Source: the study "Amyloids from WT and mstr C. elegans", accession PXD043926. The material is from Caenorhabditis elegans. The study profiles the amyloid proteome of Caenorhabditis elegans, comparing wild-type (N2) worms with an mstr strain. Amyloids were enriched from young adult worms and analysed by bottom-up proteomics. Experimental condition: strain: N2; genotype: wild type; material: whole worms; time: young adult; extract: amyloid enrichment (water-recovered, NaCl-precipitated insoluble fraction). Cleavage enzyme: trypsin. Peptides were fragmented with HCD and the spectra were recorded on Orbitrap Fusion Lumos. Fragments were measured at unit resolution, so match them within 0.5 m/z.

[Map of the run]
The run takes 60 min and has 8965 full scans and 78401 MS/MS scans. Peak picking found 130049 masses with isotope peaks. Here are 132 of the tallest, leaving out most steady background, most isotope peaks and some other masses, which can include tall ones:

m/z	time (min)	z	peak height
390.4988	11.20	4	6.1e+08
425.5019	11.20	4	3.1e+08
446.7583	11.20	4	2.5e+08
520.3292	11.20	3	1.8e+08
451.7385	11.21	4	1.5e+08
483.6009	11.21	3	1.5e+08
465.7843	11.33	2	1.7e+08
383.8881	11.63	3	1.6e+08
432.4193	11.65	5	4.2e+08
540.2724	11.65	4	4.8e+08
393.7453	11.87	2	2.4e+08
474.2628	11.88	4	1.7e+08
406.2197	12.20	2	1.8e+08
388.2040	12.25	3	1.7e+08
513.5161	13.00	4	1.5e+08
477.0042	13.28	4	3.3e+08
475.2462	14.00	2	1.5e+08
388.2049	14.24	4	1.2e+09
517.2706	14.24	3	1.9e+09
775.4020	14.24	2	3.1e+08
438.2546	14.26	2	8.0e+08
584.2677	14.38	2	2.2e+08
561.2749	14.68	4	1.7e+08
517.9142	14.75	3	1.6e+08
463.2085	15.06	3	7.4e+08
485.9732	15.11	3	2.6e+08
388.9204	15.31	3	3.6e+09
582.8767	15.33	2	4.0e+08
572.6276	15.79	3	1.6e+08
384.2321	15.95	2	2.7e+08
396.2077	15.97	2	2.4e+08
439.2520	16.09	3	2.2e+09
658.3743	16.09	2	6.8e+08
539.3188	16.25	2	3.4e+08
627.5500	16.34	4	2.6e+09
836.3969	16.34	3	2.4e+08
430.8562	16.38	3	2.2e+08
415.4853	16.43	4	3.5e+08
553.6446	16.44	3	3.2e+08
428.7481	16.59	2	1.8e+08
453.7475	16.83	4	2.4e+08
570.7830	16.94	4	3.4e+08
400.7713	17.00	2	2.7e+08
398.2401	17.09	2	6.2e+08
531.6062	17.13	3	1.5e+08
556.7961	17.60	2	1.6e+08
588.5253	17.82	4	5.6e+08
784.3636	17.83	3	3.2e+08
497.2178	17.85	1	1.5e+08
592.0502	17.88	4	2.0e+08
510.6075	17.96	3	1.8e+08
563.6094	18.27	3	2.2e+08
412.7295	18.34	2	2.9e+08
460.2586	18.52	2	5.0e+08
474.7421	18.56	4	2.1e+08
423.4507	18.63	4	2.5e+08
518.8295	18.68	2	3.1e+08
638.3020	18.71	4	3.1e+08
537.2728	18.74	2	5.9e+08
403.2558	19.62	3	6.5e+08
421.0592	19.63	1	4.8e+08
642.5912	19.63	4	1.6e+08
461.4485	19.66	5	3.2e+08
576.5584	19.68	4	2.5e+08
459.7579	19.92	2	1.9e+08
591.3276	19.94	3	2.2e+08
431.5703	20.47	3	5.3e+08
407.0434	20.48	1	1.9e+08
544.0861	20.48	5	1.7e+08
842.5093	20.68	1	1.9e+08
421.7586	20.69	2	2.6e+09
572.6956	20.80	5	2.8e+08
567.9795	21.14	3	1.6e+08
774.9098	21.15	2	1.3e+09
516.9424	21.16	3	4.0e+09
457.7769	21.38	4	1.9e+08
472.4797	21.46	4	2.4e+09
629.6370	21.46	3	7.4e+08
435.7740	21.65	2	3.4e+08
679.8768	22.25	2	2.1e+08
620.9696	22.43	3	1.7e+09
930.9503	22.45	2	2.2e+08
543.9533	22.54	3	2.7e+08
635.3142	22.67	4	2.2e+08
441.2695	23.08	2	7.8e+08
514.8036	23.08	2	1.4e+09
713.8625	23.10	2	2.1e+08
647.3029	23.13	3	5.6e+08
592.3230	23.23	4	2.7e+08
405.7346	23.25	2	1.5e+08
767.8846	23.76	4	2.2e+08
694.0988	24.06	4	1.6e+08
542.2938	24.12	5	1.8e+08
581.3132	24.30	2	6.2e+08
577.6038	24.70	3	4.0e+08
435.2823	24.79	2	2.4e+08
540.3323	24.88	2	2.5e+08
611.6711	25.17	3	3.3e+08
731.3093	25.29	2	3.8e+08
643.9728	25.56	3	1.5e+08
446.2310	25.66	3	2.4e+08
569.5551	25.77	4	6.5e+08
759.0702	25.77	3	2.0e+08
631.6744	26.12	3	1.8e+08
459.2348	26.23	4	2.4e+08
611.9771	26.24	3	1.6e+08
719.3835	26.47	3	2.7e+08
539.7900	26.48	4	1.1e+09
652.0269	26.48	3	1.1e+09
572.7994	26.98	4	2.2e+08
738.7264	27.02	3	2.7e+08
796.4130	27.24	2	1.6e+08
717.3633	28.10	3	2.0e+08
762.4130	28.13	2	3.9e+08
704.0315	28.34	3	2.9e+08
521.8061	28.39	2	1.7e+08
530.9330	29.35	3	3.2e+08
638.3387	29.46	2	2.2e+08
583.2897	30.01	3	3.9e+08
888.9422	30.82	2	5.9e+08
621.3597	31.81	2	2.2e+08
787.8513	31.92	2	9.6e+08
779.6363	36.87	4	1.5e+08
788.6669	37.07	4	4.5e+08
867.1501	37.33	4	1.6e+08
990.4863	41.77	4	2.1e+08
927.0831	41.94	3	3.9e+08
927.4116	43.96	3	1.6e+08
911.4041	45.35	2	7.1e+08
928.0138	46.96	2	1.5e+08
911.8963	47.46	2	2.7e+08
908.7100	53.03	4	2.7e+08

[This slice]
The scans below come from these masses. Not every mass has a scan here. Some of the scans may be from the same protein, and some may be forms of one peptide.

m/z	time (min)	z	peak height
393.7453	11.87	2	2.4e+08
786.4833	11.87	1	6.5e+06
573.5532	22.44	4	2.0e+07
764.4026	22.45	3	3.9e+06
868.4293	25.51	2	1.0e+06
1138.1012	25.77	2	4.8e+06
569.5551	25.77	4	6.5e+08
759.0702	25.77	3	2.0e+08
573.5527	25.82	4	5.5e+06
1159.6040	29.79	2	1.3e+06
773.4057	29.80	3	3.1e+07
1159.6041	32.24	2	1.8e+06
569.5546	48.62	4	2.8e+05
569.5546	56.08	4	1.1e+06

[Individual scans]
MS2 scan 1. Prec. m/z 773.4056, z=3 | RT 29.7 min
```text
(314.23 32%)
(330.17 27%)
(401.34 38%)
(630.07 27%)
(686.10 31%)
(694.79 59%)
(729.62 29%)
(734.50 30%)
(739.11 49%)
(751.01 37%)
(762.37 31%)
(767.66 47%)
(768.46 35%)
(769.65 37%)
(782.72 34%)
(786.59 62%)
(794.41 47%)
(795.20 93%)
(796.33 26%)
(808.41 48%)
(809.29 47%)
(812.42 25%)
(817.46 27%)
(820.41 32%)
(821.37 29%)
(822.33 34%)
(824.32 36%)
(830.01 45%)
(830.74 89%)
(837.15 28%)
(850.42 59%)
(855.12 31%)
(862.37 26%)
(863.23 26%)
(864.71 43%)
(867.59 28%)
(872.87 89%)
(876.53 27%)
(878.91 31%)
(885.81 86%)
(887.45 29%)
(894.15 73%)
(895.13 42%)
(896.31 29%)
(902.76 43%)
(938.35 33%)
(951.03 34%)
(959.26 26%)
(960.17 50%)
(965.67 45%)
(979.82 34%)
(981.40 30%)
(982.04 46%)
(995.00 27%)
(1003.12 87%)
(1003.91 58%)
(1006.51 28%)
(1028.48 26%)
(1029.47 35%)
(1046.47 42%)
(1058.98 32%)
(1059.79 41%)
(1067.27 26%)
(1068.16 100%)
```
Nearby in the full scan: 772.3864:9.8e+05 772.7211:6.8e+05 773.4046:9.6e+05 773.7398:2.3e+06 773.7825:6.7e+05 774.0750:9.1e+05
Peptide call: ALESMQASLETEAK[Carbamyl]GKAELLR
Match probability: 80%
From: Myosin-4 (unc-54, P02566), if the peptide is right
Fragment ions: 401.34 -> y3+; 729.62 -> y6+; 786.59 -> y7+; 1028.48 -> y9+; 630.07 -> y11++; 694.79 -> y12++; 751.01 -> y13++; 794.41 -> y14++; 830.01 -> y15++; 894.15 -> y16++; 1003.12 -> y18++; 314.23 -> b3+; 959.26 -> y17++ or b18++; 767.66 -> p-H2O+++

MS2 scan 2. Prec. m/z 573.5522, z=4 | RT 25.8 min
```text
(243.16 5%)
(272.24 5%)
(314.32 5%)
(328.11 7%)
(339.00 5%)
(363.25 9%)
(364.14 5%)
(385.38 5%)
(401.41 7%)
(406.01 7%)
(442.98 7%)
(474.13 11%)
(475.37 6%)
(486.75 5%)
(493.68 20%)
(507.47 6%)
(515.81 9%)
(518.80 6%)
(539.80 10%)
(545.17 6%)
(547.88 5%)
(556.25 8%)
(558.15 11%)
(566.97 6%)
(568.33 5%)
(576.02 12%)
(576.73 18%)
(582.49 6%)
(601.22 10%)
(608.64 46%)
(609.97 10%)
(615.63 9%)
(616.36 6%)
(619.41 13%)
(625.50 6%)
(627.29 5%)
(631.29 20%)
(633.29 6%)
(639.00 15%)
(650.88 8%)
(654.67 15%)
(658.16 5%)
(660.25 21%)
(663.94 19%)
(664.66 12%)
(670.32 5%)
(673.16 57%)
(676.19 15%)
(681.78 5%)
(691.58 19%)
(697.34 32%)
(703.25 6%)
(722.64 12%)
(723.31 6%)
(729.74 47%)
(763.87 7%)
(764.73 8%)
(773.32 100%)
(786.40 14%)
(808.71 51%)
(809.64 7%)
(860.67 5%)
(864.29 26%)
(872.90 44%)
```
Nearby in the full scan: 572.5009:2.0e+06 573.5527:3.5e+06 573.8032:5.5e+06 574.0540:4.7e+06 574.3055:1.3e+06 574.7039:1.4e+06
Peptide call: ALESM[Oxidation]QASLETEAKGKAELLR
Match probability: 99%
From: Myosin-4 (unc-54, P02566)
Fragment ions: 601.22 -> y5+; 786.40 -> y7+; 558.15 -> y10++; 608.64 -> y11++; 673.16 -> y12++; 729.74 -> y13++; 773.32 -> y14++; 515.81 -> y14+++; 808.71 -> y15++; 872.90 -> y16++; 660.25 -> y18+++; 676.19 -> b6+; 663.94 -> y12-H2O++; 631.29 -> y17+++ or b18+++

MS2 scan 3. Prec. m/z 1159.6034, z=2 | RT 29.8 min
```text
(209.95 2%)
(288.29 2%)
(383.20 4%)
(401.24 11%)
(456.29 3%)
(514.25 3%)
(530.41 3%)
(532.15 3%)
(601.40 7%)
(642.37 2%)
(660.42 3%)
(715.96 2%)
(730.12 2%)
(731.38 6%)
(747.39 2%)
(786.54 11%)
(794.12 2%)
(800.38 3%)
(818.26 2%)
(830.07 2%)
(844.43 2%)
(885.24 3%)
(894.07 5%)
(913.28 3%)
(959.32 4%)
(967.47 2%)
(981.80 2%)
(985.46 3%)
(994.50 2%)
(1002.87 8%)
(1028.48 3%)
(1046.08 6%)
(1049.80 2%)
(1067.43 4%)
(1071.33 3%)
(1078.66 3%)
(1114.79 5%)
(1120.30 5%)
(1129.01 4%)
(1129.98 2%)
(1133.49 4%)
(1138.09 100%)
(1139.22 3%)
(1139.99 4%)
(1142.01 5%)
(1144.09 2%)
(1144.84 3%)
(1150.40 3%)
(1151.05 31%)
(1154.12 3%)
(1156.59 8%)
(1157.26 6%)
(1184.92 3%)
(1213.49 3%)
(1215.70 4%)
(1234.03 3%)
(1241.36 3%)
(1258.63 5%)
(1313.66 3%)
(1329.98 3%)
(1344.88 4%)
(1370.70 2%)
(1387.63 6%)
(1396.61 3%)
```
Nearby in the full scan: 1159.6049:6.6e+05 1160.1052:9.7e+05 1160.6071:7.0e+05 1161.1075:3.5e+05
Peptide call: ALESMQASLETEAK[Carbamyl]GKAELLR
Match probability: 75%
Could also be: ALESMQASLETEAKGK[Carbamyl]AELLR (prob. 5%)
The doubt is over which residue is modified.
From: Myosin-4 (unc-54, P02566), if the peptide is right
Fragment ions, taking the likeliest candidate: 288.29 -> y2+; 530.41 -> y4+; 601.40 -> y5+; 786.54 -> y7+; 1028.48 -> y9+; 1258.63 -> y11+; 1387.63 -> y12+; 830.07 -> y15++; 894.07 -> y16++; 532.15 -> b5+; 660.42 -> b6+; 731.38 -> b7+; 818.26 -> b8+; 1370.70 -> y12-NH3+; 514.25 -> b5-H2O+; 642.37 -> b6-H2O+; 800.38 -> b8-H2O+; 401.24 -> b4+ or y3+; 1151.05 -> p-H2O++

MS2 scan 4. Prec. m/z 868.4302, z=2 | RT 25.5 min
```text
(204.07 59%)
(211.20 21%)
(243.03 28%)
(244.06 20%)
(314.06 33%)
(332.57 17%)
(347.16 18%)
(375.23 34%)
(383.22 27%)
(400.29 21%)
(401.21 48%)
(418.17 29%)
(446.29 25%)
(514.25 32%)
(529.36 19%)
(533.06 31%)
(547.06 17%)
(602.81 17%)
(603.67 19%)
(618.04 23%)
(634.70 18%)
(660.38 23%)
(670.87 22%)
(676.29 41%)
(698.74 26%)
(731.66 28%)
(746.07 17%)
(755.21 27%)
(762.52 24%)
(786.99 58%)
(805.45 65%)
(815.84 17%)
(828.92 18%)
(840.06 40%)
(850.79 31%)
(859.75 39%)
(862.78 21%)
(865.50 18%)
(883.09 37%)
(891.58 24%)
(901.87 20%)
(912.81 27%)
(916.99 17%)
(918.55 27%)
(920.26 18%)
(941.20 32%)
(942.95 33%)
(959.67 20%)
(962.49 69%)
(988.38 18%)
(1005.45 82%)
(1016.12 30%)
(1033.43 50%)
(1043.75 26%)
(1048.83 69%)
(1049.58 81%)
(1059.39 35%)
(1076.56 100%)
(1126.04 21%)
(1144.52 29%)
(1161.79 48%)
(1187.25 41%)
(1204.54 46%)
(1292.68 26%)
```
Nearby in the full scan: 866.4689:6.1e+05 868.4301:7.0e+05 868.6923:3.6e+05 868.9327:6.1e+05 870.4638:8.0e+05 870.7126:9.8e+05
Peptide call: ALESMQASLETEAK[Carbamyl]GK
Match probability: 90%
From: Myosin-4 (unc-54, P02566)
Fragment ions: 204.07 -> y2+; 375.23 -> y3+; 446.29 -> y4+; 676.29 -> y6+; 805.45 -> y7+; 918.55 -> y8+; 1005.45 -> y9+; 1076.56 -> y10+; 1204.54 -> y11+; 602.81 -> y11++; 314.06 -> b3+; 401.21 -> b4+; 660.38 -> b6+; 383.22 -> b4-H2O+; 514.25 -> b5-H2O+; 1144.52 -> b11-NH3+; 859.75 -> p-H2O++

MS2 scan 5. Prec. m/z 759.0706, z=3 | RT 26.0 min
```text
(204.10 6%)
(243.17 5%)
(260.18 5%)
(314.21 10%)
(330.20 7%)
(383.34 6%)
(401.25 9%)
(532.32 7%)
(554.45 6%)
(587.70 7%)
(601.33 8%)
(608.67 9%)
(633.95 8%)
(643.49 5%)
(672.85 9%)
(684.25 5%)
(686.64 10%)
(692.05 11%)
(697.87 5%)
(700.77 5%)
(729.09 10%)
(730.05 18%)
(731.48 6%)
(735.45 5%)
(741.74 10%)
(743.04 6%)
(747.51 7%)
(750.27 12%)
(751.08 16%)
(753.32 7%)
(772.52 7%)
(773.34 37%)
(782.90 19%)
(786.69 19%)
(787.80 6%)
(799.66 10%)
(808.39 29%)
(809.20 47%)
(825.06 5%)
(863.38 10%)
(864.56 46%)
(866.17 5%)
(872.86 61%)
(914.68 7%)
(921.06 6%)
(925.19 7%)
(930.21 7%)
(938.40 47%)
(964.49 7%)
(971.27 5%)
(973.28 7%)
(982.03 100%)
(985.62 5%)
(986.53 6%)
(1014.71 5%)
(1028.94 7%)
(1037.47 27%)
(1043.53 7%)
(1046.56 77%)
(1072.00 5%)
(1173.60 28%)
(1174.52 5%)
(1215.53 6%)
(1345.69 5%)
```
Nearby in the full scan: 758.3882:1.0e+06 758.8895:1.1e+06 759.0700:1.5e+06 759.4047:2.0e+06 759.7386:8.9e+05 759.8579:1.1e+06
Compared with scan 2, this peptide measures about 15.99 Da lighter. Shared peaks include that scan's y5+, y7+, y11++, y14++, y15++ and y16++.
Peptide call: ALESMQASLETEAKGKAELLR
Match probability: 99%
From: Myosin-4 (unc-54, P02566)
Fragment ions: 601.33 -> y5+; 786.69 -> y7+; 914.68 -> y8+; 985.62 -> y9+; 608.67 -> y11++; 773.34 -> y14++; 808.39 -> y15++; 872.86 -> y16++; 314.21 -> b3+; 532.32 -> b5+; 731.48 -> b7+; 799.66 -> y15-H2O++; 1043.53 -> b10-NH3+; 864.56 -> b17-H2O++; 401.25 -> y3+ or b4+; 692.05 -> y19-H2O+++ or y19-NH3+++; 938.40 -> y17++ or b18++; 1037.47 -> y19-H2O++ or y19-NH3++; 753.32 -> p-H2O+++; 787.80 -> y7+ iso1

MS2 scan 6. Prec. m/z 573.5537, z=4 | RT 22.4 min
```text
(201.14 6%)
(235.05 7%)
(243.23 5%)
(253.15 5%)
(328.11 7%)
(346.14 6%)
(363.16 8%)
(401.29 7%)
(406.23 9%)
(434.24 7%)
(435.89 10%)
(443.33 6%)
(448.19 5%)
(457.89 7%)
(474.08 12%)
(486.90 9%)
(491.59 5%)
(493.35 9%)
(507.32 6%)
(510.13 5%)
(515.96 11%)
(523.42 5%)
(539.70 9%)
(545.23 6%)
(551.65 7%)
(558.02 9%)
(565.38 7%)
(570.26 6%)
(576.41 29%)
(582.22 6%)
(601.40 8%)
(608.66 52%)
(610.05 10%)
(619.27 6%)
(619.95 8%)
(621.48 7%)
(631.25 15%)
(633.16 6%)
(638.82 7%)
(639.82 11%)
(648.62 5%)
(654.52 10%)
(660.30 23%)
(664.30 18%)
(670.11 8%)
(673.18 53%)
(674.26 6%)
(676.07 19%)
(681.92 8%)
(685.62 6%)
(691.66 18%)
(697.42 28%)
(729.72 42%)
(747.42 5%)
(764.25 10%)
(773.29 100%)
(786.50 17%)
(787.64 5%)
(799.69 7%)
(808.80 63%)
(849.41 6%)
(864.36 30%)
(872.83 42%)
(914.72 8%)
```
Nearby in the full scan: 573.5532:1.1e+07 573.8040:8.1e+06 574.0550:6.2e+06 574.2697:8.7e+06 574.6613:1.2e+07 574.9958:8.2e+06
The same precursor as scan 2, but 3 min earlier. Shared peaks include that scan's y10++, y11++, y12++, y14++, y14+++, y15++, y16++ and y18+++.
Peptide call: ALESM[Oxidation]QASLETEAKGKAELLR
Match probability: 99%
From: Myosin-4 (unc-54, P02566)
Fragment ions: 601.40 -> y5+; 786.50 -> y7+; 914.72 -> y8+; 493.35 -> y9++; 558.02 -> y10++; 608.66 -> y11++; 406.23 -> y11+++; 673.18 -> y12++; 486.90 -> y13+++; 773.29 -> y14++; 515.96 -> y14+++; 808.80 -> y15++; 539.70 -> y15+++; 872.83 -> y16++; 660.30 -> y18+++; 747.42 -> b7+; 631.25 -> y17+++ or b18+++; 729.72 -> y13++ or y6+; 787.64 -> y7+ iso1

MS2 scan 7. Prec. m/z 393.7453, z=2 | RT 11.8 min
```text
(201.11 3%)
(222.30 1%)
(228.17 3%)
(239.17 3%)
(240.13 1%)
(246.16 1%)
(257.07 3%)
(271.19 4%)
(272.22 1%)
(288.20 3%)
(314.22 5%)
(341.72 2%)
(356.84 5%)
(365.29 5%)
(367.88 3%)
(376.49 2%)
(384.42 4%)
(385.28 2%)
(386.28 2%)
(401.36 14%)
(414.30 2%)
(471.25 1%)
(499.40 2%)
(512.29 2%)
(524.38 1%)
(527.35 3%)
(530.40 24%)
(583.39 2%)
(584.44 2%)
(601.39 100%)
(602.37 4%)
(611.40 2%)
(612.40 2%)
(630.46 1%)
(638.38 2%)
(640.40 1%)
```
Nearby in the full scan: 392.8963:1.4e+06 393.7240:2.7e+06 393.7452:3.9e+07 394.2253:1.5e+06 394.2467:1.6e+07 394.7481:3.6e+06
Peptide call: GKAELLR
Match probability: 99%
From: Myosin-4 (unc-54, P02566)
Fragment ions: 288.20 -> y2+; 401.36 -> y3+; 530.40 -> y4+; 601.39 -> y5+; 365.29 -> y6++; 271.19 -> y2-NH3+; 512.29 -> y4-H2O+; 239.17 -> b3-H2O+; 602.37 -> y5+ iso1

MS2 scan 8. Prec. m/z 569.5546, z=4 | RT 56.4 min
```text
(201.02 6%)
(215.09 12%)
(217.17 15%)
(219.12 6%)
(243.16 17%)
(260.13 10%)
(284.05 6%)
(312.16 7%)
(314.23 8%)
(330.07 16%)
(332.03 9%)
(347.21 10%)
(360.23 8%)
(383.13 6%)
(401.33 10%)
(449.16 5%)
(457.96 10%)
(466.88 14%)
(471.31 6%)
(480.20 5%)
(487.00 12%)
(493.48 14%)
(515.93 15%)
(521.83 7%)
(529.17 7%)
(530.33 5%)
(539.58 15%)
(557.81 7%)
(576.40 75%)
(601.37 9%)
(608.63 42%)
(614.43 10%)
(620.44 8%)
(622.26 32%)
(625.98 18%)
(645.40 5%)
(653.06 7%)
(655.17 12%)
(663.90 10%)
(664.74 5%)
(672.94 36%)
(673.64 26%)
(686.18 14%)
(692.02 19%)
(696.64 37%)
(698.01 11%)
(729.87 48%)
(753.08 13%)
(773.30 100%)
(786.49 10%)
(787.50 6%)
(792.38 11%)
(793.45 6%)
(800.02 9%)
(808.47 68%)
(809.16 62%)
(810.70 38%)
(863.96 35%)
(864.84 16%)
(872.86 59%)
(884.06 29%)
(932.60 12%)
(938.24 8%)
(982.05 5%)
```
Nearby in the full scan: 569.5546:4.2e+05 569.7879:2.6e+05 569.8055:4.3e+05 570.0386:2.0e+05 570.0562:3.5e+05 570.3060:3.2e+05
Same neutral mass as scan 5, in a different charge state, but 30 min later. Shared peaks include scan 5's b3+, y5+, y7+, y11++, y14++, y15++ and y16++.
Peptide call: ALESMQASLETEAKGKAELLR
Match probability: 99%
From: Myosin-4 (unc-54, P02566)
Fragment ions: 401.33 -> y3+; 601.37 -> y5+; 786.49 -> y7+; 457.96 -> y8++; 493.48 -> y9++; 557.81 -> y10++; 608.63 -> y11++; 672.94 -> y12++; 729.87 -> y13++; 487.00 -> y13+++; 773.30 -> y14++; 515.93 -> y14+++; 808.47 -> y15++; 539.58 -> y15+++; 872.86 -> y16++; 698.01 -> y19+++; 314.23 -> b3+; 521.83 -> b10-H2O++; 625.98 -> y17+++ or b18+++; 787.50 -> y7+ iso1

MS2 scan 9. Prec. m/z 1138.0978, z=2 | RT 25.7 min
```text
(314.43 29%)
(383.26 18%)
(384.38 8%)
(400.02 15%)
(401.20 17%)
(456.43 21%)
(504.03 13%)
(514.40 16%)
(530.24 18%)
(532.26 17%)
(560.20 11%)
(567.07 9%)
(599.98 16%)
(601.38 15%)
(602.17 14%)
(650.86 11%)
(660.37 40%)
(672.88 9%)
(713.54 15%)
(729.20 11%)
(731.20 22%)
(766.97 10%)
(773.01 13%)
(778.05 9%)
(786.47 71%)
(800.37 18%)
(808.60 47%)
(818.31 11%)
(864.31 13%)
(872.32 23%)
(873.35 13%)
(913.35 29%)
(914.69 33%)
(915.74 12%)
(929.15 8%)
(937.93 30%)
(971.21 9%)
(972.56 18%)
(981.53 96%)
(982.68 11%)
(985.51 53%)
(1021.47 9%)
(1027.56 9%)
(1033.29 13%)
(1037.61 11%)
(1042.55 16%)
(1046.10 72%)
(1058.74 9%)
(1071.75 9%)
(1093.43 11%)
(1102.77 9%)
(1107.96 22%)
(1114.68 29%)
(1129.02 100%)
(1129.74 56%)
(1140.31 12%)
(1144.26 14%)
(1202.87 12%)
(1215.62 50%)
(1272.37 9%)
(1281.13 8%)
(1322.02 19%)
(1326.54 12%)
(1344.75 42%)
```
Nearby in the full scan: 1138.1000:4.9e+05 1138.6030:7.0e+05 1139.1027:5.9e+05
Same neutral mass as scan 8, in a different charge state, but 31 min earlier. Recurring here: that scan's y5+, y7+, y12++, y14++ and y15++.
Peptide call: ALESMQASLETEAKGKAELLR
Match probability: 99%
From: Myosin-4 (unc-54, P02566)
Fragment ions: 530.24 -> y4+; 601.38 -> y5+; 786.47 -> y7+; 914.69 -> y8+; 985.51 -> y9+; 1114.68 -> y10+; 1215.62 -> y11+; 1344.75 -> y12+; 672.88 -> y12++; 773.01 -> y14++; 808.60 -> y15++; 981.53 -> y18++; 1046.10 -> y19++; 1102.77 -> y20++; 532.26 -> b5+; 660.37 -> b6+; 731.20 -> b7+; 818.31 -> b8+; 800.37 -> b8-H2O+; 913.35 -> b9-H2O+; 1042.55 -> b10-H2O+; 383.26 -> b4-H2O+ or y3-H2O+; 401.20 -> b4+ or y3+; 937.93 -> y17++ or b18++; 1129.02 -> p-H2O++; 915.74 -> y8+ iso1

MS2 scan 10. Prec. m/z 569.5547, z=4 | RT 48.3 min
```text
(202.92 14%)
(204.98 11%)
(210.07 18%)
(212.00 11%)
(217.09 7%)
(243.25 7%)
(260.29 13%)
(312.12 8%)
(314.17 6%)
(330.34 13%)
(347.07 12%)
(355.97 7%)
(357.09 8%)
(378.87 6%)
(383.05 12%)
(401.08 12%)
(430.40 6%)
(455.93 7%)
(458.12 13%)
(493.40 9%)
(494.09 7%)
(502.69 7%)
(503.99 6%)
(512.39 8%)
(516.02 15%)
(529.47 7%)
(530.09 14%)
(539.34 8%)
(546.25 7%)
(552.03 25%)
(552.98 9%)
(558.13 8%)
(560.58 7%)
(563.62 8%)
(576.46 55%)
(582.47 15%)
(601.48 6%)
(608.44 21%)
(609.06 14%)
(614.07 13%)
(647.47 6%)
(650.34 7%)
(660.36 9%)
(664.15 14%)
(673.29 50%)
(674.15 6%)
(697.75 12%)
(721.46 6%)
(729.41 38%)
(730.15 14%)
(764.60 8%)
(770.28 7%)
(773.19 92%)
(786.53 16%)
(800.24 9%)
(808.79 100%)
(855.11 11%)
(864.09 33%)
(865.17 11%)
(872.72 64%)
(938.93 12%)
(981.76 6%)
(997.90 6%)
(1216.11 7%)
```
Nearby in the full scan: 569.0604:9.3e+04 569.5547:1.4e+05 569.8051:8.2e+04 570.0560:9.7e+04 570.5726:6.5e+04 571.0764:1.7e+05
Same neutral mass as scan 5, in a different charge state, but 22 min later. Shared peaks include scan 5's b3+, y7+, y11++, y14++, y15++ and y16++.
Peptide call: ALESMQASLETEAKGKAELLR
Match probability: 99%
From: Myosin-4 (unc-54, P02566)
Fragment ions: 530.09 -> y4+; 729.41 -> y6+; 786.53 -> y7+; 493.40 -> y9++; 558.13 -> y10++; 608.44 -> y11++; 673.29 -> y12++; 773.19 -> y14++; 808.79 -> y15++; 539.34 -> y15+++; 872.72 -> y16++; 981.76 -> y18++; 697.75 -> y19+++; 314.17 -> b3+; 660.36 -> b6+; 800.24 -> b8-H2O+; 383.05 -> b4-H2O+ or y3-H2O+; 401.08 -> b4+ or y3+

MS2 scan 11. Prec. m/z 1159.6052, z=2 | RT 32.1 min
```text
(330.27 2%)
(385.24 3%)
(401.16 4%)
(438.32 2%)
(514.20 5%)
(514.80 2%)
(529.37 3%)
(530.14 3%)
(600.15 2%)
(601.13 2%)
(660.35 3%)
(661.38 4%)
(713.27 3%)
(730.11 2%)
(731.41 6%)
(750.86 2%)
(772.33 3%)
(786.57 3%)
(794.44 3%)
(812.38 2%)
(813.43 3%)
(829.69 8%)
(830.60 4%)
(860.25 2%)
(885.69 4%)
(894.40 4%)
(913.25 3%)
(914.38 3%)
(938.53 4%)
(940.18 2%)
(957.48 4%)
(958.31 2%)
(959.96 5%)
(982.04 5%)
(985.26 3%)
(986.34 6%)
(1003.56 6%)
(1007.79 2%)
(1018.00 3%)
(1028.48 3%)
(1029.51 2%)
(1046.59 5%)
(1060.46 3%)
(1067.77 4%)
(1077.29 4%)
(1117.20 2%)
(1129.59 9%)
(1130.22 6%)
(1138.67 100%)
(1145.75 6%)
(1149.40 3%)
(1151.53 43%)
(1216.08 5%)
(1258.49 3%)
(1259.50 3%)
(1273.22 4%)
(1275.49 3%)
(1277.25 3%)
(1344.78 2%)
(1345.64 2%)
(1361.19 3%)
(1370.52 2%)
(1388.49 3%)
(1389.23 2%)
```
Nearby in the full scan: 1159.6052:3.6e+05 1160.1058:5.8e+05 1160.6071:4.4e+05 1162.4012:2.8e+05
Relative to scan 5, this peptide measures about 43.01 Da heavier. Shared peaks include that scan's b7+. Shifted by that mass: that scan's y7+ to 829.69, y8+ to 957.48, y9+ to 1028.48.
Peptide call: ALESMQASLETEAKGK[Carbamyl]AELLR
Match probability: 55%
Could also be: ALESMQASLETEAK[Carbamyl]GKAELLR (prob. 30%)
The doubt is over which residue is modified.
From: Myosin-4 (unc-54, P02566)
Fragment ions, taking the likeliest candidate: 772.33 -> y6+; 829.69 -> y7+; 957.48 -> y8+; 1028.48 -> y9+; 660.35 -> b6+; 731.41 -> b7+; 1060.46 -> b10+; 812.38 -> y7-NH3+; 514.20 -> b5-H2O+; 713.27 -> b7-H2O+; 1151.53 -> p-NH3++; 830.60 -> y7+ iso1; 958.31 -> y8+ iso1; 1029.51 -> y9+ iso1

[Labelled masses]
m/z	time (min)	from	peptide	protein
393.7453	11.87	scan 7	GKAELLR	unc-54
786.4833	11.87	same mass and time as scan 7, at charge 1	GKAELLR	unc-54
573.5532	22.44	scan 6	ALESM[Oxidation]QASLETEAKGKAELLR	unc-54
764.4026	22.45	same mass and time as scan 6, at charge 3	ALESM[Oxidation]QASLETEAKGKAELLR	unc-54
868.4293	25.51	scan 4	ALESMQASLETEAK[Carbamyl]GK	unc-54
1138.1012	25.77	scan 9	ALESMQASLETEAKGKAELLR	unc-54
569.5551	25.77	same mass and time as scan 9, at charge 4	ALESMQASLETEAKGKAELLR	unc-54
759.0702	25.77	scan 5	ALESMQASLETEAKGKAELLR	unc-54
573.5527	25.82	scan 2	ALESM[Oxidation]QASLETEAKGKAELLR	unc-54
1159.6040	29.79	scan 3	ALESMQASLETEAK[Carbamyl]GKAELLR (uncertain)	unc-54, if the peptide is right
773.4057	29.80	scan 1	ALESMQASLETEAK[Carbamyl]GKAELLR (uncertain)	unc-54, if the peptide is right
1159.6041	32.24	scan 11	ALESMQASLETEAKGK[Carbamyl]AELLR (site uncertain)	unc-54
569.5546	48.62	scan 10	ALESMQASLETEAKGKAELLR	unc-54
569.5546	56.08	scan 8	ALESMQASLETEAKGKAELLR	unc-54

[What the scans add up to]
- Scans 2, 4, 5, 6, 7, 8, 9, 10 and 11: 3 peptides of Myosin-4 (unc-54, P02566). These scans cover residues 1602-1622 of its 1963 residues. Scans 1 and 3 may belong here too.